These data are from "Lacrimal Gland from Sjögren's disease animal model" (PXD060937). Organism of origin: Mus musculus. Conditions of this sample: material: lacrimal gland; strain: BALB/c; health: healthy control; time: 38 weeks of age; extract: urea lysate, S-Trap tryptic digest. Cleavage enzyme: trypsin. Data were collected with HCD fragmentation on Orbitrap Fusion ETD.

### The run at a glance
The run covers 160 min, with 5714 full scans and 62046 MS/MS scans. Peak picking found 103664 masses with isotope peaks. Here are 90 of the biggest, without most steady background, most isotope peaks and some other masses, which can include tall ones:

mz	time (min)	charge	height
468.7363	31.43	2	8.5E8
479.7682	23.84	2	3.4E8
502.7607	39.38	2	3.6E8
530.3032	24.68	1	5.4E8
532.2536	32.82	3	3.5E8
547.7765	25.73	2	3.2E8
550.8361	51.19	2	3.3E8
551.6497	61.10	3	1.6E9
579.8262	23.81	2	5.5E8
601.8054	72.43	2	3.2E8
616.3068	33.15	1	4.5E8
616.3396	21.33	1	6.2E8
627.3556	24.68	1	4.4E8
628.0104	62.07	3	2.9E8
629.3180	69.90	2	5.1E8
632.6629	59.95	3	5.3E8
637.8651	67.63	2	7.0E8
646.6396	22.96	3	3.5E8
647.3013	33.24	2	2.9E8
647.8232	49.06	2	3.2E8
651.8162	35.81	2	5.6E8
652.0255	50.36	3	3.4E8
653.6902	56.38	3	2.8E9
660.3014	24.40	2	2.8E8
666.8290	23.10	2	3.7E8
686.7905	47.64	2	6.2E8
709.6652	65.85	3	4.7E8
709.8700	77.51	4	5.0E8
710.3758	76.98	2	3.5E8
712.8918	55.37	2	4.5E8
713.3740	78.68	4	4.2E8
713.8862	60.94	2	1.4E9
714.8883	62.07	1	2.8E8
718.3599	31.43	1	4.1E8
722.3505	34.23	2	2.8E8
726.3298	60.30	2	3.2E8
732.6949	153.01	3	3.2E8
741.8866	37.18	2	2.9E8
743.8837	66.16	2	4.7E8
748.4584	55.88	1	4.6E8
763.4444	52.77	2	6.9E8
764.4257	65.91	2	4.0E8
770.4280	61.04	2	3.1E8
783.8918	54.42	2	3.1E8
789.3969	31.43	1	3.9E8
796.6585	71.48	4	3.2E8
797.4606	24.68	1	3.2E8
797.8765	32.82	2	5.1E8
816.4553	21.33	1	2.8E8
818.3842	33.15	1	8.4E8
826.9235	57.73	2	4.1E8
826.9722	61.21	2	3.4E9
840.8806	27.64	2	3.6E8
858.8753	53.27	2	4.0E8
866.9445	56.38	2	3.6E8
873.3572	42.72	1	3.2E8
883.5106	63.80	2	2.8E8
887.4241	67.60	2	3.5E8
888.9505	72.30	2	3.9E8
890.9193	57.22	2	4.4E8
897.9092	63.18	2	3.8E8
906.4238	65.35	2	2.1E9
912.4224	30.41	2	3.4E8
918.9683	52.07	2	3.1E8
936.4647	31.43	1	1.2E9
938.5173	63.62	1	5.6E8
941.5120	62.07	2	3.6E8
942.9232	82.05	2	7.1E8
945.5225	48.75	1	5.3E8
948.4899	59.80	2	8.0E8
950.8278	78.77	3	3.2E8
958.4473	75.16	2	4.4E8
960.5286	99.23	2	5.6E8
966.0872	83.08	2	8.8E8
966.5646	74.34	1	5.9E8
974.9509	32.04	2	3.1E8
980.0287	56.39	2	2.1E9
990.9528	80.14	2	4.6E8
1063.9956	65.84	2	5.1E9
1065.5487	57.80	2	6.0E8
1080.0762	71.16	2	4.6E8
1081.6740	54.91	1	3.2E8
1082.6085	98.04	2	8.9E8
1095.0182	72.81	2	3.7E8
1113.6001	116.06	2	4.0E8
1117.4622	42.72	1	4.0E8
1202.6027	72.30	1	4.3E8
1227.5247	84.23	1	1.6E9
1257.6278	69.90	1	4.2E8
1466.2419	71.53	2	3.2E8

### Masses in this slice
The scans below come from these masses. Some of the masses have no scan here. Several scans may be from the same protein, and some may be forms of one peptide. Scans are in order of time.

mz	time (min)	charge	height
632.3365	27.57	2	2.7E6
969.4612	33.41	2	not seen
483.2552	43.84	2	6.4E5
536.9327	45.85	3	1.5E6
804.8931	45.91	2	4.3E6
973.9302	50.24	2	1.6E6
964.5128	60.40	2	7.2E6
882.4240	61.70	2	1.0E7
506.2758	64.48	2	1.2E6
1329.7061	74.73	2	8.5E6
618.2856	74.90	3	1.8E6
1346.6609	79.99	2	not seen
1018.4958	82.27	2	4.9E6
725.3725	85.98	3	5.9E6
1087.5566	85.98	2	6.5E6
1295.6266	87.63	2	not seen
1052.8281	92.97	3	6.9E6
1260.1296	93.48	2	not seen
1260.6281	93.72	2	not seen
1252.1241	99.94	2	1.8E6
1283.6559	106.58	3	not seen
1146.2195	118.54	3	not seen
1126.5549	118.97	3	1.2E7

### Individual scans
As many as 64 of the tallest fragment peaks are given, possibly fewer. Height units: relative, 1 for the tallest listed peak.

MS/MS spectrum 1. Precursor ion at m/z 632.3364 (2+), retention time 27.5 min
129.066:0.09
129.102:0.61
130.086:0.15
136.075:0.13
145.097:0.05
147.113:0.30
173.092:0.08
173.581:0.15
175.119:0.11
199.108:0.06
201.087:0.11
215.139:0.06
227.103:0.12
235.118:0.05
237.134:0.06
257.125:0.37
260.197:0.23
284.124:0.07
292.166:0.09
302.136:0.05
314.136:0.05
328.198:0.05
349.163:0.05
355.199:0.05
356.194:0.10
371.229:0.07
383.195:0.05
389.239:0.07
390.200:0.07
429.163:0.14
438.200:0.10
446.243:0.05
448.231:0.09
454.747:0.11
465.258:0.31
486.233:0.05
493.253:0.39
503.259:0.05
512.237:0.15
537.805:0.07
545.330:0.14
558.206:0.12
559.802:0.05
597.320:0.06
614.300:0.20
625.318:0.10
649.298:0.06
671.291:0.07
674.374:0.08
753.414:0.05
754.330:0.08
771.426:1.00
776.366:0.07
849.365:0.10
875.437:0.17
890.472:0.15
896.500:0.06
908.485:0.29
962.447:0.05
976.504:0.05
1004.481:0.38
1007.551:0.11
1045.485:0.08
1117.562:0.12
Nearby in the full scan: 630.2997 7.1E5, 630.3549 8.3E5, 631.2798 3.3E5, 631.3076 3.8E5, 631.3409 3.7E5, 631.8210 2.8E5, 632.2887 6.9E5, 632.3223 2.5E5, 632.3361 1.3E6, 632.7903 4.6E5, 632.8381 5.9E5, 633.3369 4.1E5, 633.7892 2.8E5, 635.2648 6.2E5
Top hit: GAQVHPEGVELK
ID confidence: very high
What each peak is: 129.066 (b2); 129.102 (y1-H2O); 130.086 (y1-NH3); 147.113 (y1); 199.108 (int(PE-CO)); 227.103 (int(PE)); 235.118 (int(HP)); 237.134 (int(VH)); 257.125 (b3); 260.197 (y2); 284.124 (int(PEG)); 328.198 (a4); 356.194 (b4); 371.229 (y3-H2O); 383.195 (int(PEGV)); 389.239 (y3); 454.747 (y8++); 465.258 (a5); 493.253 (b5); 512.237 (int(PEGVE)); 545.330 (y5); 559.802 (y10-NH3++); 625.318 (int(PEGVEL)); 674.374 (y6); 753.414 (y7-H2O); 771.426 (y7); 776.366 (b8); 875.437 (b9); 890.472 (y8-H2O); 908.485 (y8); 1004.481 (b10); 1007.551 (y9); 1117.562 (b11)

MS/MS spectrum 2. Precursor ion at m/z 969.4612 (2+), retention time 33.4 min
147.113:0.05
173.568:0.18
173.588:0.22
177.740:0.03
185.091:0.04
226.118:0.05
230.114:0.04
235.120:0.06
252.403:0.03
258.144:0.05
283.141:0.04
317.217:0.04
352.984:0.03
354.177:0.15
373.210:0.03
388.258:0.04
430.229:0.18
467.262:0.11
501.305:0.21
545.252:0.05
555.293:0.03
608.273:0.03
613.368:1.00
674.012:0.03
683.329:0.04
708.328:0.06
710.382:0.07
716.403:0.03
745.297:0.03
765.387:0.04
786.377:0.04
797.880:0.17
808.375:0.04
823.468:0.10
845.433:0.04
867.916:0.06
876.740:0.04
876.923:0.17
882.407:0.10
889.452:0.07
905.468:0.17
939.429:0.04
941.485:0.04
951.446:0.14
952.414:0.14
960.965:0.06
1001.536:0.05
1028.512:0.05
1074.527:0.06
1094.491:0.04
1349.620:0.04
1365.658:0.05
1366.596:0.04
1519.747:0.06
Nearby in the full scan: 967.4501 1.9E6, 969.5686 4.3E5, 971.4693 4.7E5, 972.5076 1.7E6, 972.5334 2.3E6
Top hit: NAPHSTAEEGVEGSAPSLGK
ID confidence: very high
What each peak is: 147.113 (y1); 283.141 (b3); 317.217 (y3); 501.305 (y5); 608.273 (b6); 716.403 (y8); 845.433 (y9); 867.916 (b18++); 876.923 (y18++); 960.965 (parent-NH3++); 1001.536 (y11); 1366.596 (b14)

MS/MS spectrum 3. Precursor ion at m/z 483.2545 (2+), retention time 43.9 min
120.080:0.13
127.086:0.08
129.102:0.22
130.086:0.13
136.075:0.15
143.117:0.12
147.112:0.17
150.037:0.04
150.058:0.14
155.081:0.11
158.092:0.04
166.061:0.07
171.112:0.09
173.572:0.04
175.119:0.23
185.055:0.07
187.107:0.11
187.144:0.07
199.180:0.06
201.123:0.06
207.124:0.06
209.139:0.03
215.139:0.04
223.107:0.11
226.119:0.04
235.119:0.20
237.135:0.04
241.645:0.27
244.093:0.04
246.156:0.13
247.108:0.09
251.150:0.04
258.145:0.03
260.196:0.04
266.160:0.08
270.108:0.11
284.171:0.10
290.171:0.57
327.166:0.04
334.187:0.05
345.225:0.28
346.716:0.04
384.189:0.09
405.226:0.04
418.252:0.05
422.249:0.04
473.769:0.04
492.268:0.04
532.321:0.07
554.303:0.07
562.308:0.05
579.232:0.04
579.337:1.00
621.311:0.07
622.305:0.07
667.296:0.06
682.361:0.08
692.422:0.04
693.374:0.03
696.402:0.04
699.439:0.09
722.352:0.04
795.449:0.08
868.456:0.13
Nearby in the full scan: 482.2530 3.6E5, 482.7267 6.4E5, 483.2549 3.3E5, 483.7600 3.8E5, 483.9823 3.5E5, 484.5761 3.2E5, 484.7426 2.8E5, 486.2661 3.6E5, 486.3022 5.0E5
Top hit: PGDLEAVHK
ID confidence: moderate
What each peak is: 127.086 (a2); 129.102 (y1-H2O); 130.086 (y1-NH3); 147.112 (y1); 155.081 (b2); 266.160 (y2-H2O); 270.108 (b3); 284.171 (y2); 696.402 (y6); 868.456 (y8)

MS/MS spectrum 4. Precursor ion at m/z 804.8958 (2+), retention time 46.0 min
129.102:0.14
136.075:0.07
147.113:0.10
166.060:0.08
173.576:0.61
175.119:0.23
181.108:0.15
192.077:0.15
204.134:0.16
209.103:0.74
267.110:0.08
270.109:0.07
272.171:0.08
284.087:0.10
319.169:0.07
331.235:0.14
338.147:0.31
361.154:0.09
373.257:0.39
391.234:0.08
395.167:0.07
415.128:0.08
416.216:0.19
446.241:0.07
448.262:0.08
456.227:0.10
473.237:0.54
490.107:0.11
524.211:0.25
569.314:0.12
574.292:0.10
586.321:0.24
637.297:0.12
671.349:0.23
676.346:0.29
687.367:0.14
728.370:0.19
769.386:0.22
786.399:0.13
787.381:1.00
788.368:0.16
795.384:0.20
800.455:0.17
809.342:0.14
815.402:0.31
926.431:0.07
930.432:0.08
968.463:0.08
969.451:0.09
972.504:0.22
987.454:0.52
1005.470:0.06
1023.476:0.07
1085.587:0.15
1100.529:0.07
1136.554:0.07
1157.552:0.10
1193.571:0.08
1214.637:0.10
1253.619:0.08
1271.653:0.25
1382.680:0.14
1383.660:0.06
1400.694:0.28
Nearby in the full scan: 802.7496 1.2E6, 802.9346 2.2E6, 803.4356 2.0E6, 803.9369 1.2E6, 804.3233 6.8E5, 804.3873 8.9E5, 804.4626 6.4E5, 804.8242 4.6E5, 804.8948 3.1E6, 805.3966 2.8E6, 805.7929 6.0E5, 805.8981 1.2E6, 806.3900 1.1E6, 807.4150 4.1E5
Top hit: AHEGEIGDLTLGPDGK
ID confidence: very high
What each peak is: 129.102 (y1-H2O); 147.113 (y1); 181.108 (a2); 204.134 (y2); 209.103 (b2); 267.110 (int(HE)); 270.109 (int(GPD)); 338.147 (b3); 395.167 (b4); 416.216 (y4); 473.237 (y5); 524.211 (b5); 586.321 (y6); 637.297 (b6); 687.367 (y7); 769.386 (y15++); 800.455 (y8); 809.342 (b8); 972.504 (y10); 1005.470 (b10-H2O); 1023.476 (b10); 1085.587 (y11); 1136.554 (b11); 1193.571 (b12); 1214.637 (y12); 1271.653 (y13); 1382.680 (y14-H2O); 1383.660 (y14-NH3); 1400.694 (y14)

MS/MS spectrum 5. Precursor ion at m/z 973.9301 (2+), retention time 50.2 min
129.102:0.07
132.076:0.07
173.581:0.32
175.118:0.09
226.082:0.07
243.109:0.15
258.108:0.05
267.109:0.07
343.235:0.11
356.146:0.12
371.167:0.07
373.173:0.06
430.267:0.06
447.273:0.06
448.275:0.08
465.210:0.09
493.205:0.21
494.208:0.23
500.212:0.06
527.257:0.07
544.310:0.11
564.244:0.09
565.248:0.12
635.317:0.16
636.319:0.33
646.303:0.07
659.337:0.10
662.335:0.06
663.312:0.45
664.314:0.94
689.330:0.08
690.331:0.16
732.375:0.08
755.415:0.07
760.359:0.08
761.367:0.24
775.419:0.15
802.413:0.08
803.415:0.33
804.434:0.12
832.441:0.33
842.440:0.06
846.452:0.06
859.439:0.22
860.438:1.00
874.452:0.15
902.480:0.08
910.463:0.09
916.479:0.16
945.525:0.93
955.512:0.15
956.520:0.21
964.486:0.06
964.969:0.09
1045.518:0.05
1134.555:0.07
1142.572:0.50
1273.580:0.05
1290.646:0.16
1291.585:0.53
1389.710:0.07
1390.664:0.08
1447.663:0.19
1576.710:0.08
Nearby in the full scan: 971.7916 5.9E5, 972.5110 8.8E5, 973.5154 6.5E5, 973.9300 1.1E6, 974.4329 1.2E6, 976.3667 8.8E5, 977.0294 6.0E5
Top hit: NQQEGVC[+45.9877]PEGSIDNSPVK
ID confidence: very high
What each peak is: 129.102 (y1-H2O); 226.082 (b2-NH3); 243.109 (b2); 343.235 (y3); 371.167 (b3); 373.173 (int(GSID)); 430.267 (y4); 500.212 (b4); 544.310 (y5); 659.337 (y6); 916.479 (y9); 1045.518 (y10); 1142.572 (y11); 1291.585 (y12); 1447.663 (y14); 1576.710 (y15)

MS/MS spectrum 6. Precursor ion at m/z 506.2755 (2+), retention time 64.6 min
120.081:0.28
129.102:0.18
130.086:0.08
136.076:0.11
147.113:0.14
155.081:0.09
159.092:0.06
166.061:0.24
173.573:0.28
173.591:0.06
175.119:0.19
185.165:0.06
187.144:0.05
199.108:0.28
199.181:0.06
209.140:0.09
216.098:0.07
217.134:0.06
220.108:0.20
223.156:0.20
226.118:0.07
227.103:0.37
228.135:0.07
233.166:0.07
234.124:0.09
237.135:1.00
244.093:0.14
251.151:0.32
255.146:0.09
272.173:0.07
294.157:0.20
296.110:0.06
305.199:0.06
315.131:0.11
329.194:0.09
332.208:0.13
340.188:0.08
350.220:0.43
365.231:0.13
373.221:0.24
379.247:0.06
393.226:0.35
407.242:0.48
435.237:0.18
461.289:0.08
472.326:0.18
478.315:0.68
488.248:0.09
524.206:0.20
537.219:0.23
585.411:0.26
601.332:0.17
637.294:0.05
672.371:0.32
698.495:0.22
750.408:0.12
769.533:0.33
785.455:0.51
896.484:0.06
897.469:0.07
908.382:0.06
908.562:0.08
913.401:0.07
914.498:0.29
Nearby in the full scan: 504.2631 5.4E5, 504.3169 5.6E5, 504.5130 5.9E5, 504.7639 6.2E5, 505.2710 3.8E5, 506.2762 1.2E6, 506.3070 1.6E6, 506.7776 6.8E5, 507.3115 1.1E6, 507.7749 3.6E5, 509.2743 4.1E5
Top hit: PELALDTPR
ID confidence: very high
What each peak is: 175.119 (y1); 199.108 (a2); 227.103 (b2); 255.146 (y2-NH3); 272.173 (y2); 340.188 (b3); 373.221 (y3); 488.248 (y4); 601.332 (y5); 672.371 (y6); 785.455 (y7); 896.484 (y8-H2O); 897.469 (y8-NH3); 914.498 (y8)

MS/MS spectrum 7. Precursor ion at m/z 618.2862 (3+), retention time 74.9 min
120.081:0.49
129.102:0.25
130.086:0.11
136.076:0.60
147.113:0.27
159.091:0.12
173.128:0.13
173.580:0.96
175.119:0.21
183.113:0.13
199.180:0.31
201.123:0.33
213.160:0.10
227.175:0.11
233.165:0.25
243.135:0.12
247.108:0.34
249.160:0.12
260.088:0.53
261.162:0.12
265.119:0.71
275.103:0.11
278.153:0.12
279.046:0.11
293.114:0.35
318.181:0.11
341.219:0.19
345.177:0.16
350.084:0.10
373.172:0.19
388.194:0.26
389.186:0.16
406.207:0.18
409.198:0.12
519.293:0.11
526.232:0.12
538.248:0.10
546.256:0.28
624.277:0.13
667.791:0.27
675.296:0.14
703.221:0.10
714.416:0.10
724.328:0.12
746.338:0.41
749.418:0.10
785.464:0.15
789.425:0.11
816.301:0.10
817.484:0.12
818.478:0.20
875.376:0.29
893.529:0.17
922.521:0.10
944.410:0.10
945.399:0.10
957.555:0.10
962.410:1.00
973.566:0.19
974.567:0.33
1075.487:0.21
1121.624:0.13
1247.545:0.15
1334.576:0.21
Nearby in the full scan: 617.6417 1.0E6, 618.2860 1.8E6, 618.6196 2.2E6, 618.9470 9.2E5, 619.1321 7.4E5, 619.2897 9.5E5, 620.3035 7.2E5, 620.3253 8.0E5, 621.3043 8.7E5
Top hit: EYLLSGDISEAEHC[+45.9877]LK
ID confidence: very high
What each peak is: 129.102 (y1-H2O); 130.086 (y1-NH3); 136.076 (immonium Y); 147.113 (y1); 173.128 (int(LS-CO)); 183.113 (int(LS-H2O)); 199.180 (int(LL-CO)); 201.123 (int(LS)); 227.175 (int(LL)); 260.088 (int(SGD)); 265.119 (a2); 275.103 (b2-H2O); 293.114 (b2); 373.172 (int(LSGD)); 388.194 (b3-H2O); 409.198 (y3); 538.248 (y9++); 546.256 (y4); 624.277 (y11++); 667.791 (y12++); 675.296 (y5); 724.328 (y13++); 746.338 (y6); 875.376 (y7); 944.410 (y8-H2O); 962.410 (y8); 1075.487 (y9); 1247.545 (y11); 1334.576 (y12)

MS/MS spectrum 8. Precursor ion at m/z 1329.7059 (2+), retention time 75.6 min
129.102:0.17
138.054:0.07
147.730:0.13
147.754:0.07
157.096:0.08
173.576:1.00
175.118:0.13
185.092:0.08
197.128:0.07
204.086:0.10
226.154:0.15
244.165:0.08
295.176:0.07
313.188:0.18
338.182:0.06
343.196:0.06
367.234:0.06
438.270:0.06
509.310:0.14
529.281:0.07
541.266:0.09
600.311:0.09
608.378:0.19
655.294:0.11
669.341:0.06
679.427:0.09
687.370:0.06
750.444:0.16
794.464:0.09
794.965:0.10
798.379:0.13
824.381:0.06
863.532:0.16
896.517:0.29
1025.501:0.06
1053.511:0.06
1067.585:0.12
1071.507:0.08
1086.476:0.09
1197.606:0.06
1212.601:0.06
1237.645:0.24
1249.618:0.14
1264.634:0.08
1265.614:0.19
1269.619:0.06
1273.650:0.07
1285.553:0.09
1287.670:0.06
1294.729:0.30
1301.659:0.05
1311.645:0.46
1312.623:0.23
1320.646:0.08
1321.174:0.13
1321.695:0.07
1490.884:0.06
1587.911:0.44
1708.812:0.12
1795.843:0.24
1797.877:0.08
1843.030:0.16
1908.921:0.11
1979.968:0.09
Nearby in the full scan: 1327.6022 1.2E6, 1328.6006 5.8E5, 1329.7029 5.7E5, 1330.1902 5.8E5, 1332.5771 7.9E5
Top hit: TQLWASEPGTPPVPTSLPSQNPILK
ID confidence: high
What each peak is: 129.102 (y1-H2O); 343.196 (b3); 438.270 (int(NPIL)); 529.281 (b4); 600.311 (b5); 669.341 (b6-H2O); 794.464 (y15++); 794.965 (y15++ 13C); 798.379 (b7-H2O); 896.517 (y8); 1053.511 (b10-H2O); 1071.507 (b10); 1265.614 (b12); 1294.729 (y12); 1321.174 (parent-NH3++); 1490.884 (y14); 1587.911 (y15); 1843.030 (y18)

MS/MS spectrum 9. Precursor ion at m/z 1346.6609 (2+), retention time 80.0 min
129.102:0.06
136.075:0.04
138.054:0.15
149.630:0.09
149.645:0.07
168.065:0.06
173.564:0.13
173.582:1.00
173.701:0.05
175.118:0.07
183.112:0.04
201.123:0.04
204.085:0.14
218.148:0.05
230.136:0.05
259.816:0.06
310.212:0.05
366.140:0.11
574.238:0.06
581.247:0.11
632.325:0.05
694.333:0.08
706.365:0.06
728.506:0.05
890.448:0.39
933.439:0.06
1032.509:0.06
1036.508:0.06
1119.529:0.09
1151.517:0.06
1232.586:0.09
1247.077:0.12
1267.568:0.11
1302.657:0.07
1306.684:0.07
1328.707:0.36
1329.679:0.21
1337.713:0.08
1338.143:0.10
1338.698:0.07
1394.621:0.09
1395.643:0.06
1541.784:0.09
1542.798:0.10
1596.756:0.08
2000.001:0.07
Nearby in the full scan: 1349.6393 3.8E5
Top hit: YKEWVDQNSPVLLNDPVLC[+45.9877]DVAK with an M+1 precursor
ID confidence: high
What each peak is: 129.102 (y1-H2O); 136.075 (immonium Y); 201.123 (y2-NH3); 218.148 (y2); 581.247 (y5); 694.333 (y6); 706.365 (b5); 890.448 (y8); 1119.529 (y10); 1232.586 (y11); 1541.784 (y14); 1542.798 (y14 13C)

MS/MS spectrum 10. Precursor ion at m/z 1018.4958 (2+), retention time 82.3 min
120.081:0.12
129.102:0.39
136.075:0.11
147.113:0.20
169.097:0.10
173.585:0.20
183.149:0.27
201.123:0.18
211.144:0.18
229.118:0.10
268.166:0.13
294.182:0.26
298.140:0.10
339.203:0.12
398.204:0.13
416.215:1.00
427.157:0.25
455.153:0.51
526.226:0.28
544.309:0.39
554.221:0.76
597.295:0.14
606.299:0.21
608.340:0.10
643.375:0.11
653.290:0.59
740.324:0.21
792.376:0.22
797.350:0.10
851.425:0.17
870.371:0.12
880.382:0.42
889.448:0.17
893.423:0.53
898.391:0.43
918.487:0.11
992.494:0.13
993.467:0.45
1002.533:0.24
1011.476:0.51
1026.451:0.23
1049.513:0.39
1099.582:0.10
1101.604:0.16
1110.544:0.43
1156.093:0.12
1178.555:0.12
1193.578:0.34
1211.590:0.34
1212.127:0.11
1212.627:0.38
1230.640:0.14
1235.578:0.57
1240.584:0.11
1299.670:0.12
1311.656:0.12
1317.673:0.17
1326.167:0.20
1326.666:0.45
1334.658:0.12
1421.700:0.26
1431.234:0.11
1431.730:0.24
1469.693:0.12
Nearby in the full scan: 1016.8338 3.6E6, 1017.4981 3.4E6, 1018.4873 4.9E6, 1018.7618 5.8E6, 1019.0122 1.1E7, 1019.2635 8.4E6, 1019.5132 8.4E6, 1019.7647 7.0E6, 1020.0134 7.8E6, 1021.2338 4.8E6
Top hit: DIPLQSAATLGVNPC[+45.9877]TAYR
ID confidence: high
What each peak is: 136.075 (immonium Y); 201.123 (a2); 229.118 (b2); 870.371 (y7); 1026.451 (y9); 1240.584 (y11); 1469.693 (y14)

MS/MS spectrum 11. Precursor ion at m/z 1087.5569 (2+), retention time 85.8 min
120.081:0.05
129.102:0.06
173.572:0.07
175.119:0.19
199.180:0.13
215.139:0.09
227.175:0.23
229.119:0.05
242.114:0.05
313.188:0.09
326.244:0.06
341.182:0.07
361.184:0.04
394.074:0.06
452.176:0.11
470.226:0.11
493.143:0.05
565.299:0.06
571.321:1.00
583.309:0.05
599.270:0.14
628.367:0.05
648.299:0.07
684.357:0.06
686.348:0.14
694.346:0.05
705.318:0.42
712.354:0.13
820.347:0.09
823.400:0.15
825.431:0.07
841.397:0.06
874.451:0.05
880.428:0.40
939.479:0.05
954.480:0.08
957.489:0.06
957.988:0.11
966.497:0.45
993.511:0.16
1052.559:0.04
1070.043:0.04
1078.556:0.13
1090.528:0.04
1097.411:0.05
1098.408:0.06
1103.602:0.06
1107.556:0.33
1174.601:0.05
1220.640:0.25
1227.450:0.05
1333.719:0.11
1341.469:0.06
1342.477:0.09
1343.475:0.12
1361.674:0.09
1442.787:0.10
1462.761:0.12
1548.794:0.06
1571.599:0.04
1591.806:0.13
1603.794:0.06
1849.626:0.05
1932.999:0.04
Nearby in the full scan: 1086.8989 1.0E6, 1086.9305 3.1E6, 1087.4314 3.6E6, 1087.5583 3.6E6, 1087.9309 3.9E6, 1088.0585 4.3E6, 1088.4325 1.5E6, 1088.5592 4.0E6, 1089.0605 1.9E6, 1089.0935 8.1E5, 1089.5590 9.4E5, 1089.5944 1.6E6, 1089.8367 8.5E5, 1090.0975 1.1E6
Top hit: ELPSGVEELLNLGHDPLADR
ID confidence: very high
What each peak is: 175.119 (y1); 199.180 (int(LL-CO)); 215.139 (a2); 227.175 (int(LL)); 229.119 (int(VE)); 242.114 (int(PSG)); 341.182 (int(PSGV)); 361.184 (y3); 470.226 (int(PSGVE)); 565.299 (b6-H2O); 571.321 (y5); 583.309 (b6); 599.270 (int(PSGVEE)); 684.357 (a7); 686.348 (y6); 694.346 (b7-H2O); 712.354 (b7); 823.400 (y7); 841.397 (b8); 874.451 (y16++); 880.428 (y8); 954.480 (b9); 957.489 (y18-H2O++); 957.988 (y18-NH3++); 966.497 (y18++); 993.511 (y9); 1078.556 (parent-H2O++); 1090.528 (y10-NH3); 1107.556 (y10); 1220.640 (y11); 1333.719 (y12); 1462.761 (y13); 1591.806 (y14); 1603.794 (b15)

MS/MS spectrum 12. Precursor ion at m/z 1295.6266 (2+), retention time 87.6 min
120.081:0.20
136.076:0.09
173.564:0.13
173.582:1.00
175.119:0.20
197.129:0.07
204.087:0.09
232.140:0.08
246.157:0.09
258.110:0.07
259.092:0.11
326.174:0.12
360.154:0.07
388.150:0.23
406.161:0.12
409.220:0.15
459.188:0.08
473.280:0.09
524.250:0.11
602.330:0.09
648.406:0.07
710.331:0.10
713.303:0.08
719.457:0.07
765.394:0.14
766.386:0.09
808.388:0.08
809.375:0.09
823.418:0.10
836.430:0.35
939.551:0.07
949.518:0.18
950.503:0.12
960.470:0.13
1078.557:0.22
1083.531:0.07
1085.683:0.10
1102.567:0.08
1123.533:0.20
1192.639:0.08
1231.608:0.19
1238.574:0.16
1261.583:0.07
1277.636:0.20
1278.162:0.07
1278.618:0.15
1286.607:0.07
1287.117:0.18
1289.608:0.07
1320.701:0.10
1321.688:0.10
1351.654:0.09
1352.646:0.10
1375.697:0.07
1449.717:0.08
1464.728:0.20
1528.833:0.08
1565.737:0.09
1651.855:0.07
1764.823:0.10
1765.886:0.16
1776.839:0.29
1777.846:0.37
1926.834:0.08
Top hit: GENSPVEINSVLLDYHLWDYAR
ID confidence: very high
What each peak is: 136.076 (immonium Y); 175.119 (y1); 246.157 (y2); 326.174 (int(PVE)); 360.154 (a4); 388.150 (b4); 409.220 (y3); 524.250 (y4); 710.331 (y5); 713.303 (b7); 808.388 (b8-H2O); 809.375 (b8-NH3); 823.418 (y6); 960.470 (y7); 1123.533 (y8); 1238.574 (y9); 1286.607 (parent-H2O++); 1287.117 (parent-NH3++); 1351.654 (y10); 1352.646 (y10 13C); 1449.717 (b14-H2O); 1464.728 (y11)
Probable co-eluting peptide: EEFASTC[+45.9877]PDDEEIELAYEQVAR (2+, m/z 1295.55): 259.092 (b2); 406.161 (b3); 602.330 (y5); 765.394 (y6); 836.430 (y7); 949.518 (y8); 1078.557 (y9); 1776.839 (y15)

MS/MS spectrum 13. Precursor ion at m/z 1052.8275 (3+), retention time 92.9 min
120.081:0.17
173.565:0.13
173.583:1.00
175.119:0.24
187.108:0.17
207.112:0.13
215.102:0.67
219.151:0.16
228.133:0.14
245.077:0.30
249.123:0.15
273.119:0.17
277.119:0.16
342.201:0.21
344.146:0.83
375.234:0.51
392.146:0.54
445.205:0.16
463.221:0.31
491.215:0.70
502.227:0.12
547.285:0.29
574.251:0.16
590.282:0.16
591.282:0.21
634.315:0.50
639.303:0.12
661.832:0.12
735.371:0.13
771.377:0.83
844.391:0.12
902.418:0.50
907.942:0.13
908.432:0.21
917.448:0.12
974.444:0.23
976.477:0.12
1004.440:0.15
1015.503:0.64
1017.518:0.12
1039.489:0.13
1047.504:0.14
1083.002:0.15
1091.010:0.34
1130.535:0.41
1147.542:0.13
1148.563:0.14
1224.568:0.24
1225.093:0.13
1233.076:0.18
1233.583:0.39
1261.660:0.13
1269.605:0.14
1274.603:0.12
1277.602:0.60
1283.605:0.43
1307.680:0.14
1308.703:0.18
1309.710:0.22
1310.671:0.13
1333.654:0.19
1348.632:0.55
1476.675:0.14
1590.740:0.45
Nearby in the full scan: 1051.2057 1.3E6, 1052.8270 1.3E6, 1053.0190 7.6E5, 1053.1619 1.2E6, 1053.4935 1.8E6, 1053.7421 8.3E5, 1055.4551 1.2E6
Top hit: unassigned
A peptide near this m/z would explain some peaks: VDEFVTGNLSFDQINQAFDLMHSGDSIR (3+, m/z 1052.49): 175.119 (y1); 215.102 (b2); 344.146 (b3); 375.234 (y3); 491.215 (b4); 547.285 (y5); 590.282 (b5); 634.315 (y6); 771.377 (y7); 902.418 (y8); 1015.503 (y9); 1277.602 (y11); 1348.632 (y12); 1590.740 (y14)

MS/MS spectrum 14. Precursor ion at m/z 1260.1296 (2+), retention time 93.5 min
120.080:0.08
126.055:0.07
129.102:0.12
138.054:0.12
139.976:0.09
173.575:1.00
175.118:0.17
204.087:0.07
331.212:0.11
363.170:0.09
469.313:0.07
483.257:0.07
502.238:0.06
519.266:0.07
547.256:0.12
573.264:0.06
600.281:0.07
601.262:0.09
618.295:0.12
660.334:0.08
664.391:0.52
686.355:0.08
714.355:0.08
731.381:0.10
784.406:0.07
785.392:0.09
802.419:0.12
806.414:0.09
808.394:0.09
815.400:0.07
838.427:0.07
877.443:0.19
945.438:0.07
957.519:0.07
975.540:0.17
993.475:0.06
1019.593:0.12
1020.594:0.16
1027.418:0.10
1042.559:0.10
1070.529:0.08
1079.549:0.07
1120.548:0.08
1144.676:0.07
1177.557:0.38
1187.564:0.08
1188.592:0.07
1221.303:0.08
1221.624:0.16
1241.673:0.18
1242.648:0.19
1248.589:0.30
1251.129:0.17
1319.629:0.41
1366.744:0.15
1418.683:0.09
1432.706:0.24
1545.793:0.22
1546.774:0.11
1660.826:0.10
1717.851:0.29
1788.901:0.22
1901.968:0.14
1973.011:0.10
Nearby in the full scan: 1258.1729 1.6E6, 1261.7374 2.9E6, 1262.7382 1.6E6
Top hit: ATM[+15.9949]NLALAGDILAAGQDAQC[+45.9877]QLLR
ID confidence: high
What each peak is: 175.118 (y1); 483.257 (b5-CH4SO); 519.266 (a5); 547.256 (b5); 600.281 (b6-H2O); 601.262 (b6-NH3); 618.295 (b6); 714.355 (b7-NH3); 731.381 (b7); 784.406 (b8-H2O); 785.392 (b8-NH3); 802.419 (b8); 806.414 (y6); 877.443 (y7); 1070.529 (b11-NH3); 1177.557 (y10); 1248.589 (y11); 1251.129 (parent-H2O++); 1319.629 (y12); 1432.706 (y13); 1545.793 (y14); 1660.826 (y15); 1717.851 (y16); 1788.901 (y17); 1901.968 (y18); 1973.011 (y19)

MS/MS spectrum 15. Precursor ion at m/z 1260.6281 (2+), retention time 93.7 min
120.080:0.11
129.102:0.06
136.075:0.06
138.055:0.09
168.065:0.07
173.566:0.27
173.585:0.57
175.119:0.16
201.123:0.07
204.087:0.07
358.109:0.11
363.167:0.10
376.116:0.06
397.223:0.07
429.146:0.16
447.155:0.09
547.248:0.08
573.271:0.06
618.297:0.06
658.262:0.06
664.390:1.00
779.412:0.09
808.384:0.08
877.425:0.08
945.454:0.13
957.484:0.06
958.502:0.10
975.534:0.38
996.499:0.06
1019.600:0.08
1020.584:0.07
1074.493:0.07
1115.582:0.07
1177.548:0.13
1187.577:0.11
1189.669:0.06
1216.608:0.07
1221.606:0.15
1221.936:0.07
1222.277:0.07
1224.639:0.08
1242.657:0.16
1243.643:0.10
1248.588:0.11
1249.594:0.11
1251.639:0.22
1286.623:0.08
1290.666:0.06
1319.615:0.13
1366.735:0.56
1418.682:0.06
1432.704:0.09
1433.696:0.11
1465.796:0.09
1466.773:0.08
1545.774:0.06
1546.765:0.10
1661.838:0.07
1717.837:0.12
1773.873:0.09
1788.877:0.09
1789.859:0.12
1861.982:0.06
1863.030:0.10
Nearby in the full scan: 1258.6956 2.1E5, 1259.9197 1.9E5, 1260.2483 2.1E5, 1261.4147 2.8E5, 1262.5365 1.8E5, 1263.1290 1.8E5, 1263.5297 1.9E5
Top hit: ATM[+15.9949]NLALAGDILAAGQDAQC[+45.9877]QLLR with an M+1 precursor
ID confidence: high
What each peak is: 175.119 (y1); 547.248 (b5); 618.297 (b6); 877.425 (y7); 1177.548 (y10); 1248.588 (y11); 1249.594 (y11 13C); 1319.615 (y12); 1432.704 (y13); 1433.696 (y13 13C); 1545.774 (y14); 1546.765 (y14 13C); 1717.837 (y16); 1788.877 (y17)

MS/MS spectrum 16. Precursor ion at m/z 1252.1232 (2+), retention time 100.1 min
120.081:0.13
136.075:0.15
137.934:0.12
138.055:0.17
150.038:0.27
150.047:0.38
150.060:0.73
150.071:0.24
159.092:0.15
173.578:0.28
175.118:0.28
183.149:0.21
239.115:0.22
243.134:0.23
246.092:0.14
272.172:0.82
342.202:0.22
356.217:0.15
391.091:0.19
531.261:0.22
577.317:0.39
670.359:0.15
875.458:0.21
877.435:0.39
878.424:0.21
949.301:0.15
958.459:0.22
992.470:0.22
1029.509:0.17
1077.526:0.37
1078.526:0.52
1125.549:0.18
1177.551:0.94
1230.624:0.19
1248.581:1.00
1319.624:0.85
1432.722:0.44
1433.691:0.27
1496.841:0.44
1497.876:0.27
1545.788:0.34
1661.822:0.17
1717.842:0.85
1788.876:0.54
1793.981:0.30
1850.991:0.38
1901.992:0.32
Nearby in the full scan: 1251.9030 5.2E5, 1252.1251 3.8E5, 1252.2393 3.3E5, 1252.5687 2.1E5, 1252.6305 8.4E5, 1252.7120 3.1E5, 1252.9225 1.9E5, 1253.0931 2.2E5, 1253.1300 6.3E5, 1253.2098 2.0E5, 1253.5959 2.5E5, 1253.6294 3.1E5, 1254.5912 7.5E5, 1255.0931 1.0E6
Relative to scan 14, the neutral mass is about 16.01 Da lighter. Recurring here: scan 14's y7, y10, y11, y12, y13, y14, y16 and y17.
Top hit: ATMNLALAGDILAAGQDAQC[+45.9877]QLLR
ID confidence: very high
What each peak is: 175.118 (y1); 246.092 (int(MN)); 342.202 (int(DIL)); 531.261 (b5); 877.435 (y7); 958.459 (b10); 992.470 (y8); 1177.551 (y10); 1248.581 (y11); 1319.624 (y12); 1432.722 (y13); 1545.788 (y14); 1717.842 (y16); 1788.876 (y17)

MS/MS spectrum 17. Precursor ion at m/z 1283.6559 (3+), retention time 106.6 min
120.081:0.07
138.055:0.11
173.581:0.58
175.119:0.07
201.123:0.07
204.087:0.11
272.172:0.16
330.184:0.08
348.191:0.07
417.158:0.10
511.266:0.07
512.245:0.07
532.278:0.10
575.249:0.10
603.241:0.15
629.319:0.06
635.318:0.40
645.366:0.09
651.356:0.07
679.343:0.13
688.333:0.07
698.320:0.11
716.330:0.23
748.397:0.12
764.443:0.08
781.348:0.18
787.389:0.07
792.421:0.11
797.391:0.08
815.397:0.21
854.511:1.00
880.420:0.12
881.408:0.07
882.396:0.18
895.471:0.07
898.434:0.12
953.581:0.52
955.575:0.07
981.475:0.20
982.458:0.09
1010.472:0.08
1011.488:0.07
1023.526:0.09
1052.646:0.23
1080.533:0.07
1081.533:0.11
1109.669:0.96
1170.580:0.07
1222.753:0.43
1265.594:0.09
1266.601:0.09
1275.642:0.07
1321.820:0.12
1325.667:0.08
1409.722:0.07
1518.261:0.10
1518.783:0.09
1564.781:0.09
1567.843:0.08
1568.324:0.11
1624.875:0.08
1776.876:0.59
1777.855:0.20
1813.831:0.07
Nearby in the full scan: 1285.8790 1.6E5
Top hit: TGEEWLVTVQDTEAHVPDVYEEVLGVVPITTLGPR
ID confidence: high
What each peak is: 175.119 (y1); 201.123 (int(VT)); 272.172 (y2); 417.158 (b4); 575.249 (a5); 603.241 (b5); 688.333 (a6); 698.320 (b6-H2O); 716.330 (b6); 797.391 (b7-H2O); 815.397 (b7); 854.511 (y8); 898.434 (b16++); 953.581 (y9); 1052.646 (y10); 1109.669 (y11); 1222.753 (y12); 1321.820 (y13); 1777.855 (b16-H2O)

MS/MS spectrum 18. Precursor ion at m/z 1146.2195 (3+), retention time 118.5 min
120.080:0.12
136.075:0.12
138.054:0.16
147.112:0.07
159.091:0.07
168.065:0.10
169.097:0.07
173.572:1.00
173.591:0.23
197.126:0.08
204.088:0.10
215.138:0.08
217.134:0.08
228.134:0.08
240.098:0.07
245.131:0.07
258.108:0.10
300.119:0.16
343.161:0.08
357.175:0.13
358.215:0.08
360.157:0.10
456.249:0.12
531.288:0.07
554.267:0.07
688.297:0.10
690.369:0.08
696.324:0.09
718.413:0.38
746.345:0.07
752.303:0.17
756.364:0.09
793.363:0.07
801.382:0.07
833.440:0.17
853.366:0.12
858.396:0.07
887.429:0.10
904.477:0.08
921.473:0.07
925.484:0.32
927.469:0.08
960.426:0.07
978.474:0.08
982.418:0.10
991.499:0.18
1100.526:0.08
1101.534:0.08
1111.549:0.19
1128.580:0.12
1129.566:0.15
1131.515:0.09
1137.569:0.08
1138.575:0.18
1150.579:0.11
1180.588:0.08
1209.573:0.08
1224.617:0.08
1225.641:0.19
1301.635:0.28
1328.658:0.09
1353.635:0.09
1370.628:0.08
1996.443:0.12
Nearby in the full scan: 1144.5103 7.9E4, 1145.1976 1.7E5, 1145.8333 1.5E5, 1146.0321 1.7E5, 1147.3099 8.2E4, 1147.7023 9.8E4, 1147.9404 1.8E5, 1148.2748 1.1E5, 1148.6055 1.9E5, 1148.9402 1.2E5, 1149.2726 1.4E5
Top hit: EQPSDPQAEQELINSIEQVYFSADPFDIVK
ID confidence: high
What each peak is: 120.080 (immonium F); 136.075 (immonium Y); 147.112 (y1); 240.098 (b2-H2O); 258.108 (b2); 300.119 (int(PSD)); 357.175 (int(EQV)); 360.157 (int(DPF)); 718.413 (y6); 833.440 (y7); 853.366 (b8); 904.477 (y8); 982.418 (b9); 991.499 (y9); 1138.575 (y10); 1301.635 (y11)

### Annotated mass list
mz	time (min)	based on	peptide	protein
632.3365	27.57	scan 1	GAQVHPEGVELK	Preb
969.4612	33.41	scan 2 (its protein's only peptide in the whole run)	NAPHSTAEEGVEGSAPSLGK	Fgfbp1 (rests on one peptide)
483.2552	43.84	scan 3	PGDLEAVHK (uncertain)	Slc38a10, if the peptide is right
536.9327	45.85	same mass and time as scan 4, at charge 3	AHEGEIGDLTLGPDGK	Preb
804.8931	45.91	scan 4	AHEGEIGDLTLGPDGK	Preb
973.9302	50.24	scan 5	NQQEGVC[+45.9877]PEGSIDNSPVK	Tf
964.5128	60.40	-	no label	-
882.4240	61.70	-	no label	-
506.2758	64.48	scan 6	PELALDTPR	Pdcd4
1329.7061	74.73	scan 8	TQLWASEPGTPPVPTSLPSQNPILK	Srrt
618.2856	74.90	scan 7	EYLLSGDISEAEHC[+45.9877]LK	Pdcd4
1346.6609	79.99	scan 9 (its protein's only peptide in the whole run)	YKEWVDQNSPVLLNDPVLC[+45.9877]DVAK with an M+1 precursor	Akr1c13 (rests on one peptide)
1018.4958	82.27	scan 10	DIPLQSAATLGVNPC[+45.9877]TAYR	Mecr
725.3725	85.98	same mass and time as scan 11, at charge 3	ELPSGVEELLNLGHDPLADR	Mvp
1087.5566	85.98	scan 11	ELPSGVEELLNLGHDPLADR	Mvp
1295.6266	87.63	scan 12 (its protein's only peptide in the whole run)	GENSPVEINSVLLDYHLWDYAR	QNG1 (rests on one peptide)
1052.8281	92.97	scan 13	no label	-
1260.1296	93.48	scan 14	ATM[+15.9949]NLALAGDILAAGQDAQC[+45.9877]QLLR	Preb
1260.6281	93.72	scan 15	ATM[+15.9949]NLALAGDILAAGQDAQC[+45.9877]QLLR with an M+1 precursor	Preb
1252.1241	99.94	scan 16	ATMNLALAGDILAAGQDAQC[+45.9877]QLLR	Preb
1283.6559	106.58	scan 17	TGEEWLVTVQDTEAHVPDVYEEVLGVVPITTLGPR	Mvp
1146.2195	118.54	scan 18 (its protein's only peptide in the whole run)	EQPSDPQAEQELINSIEQVYFSADPFDIVK	Vps50 (rests on one peptide)
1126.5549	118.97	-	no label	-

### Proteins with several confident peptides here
- Scans 1, 4, 14, 15 and 16: 3 peptides of Guanine nucleotide-exchange factor SEC12 (Preb, Q9WUQ2). These scans cover residues 71-94, 129-140 and 194-209 of its 417 residues.
- Scans 6 and 7: 2 peptides of Programmed cell death protein 4 (Pdcd4, Q61823). These scans cover residues 248-256 and 337-352 of its 469 residues.
- Scans 11 and 17: 2 peptides of Major vault protein (Mvp, Q9EQK5). These scans cover residues 245-279 and 418-437 of its 861 residues.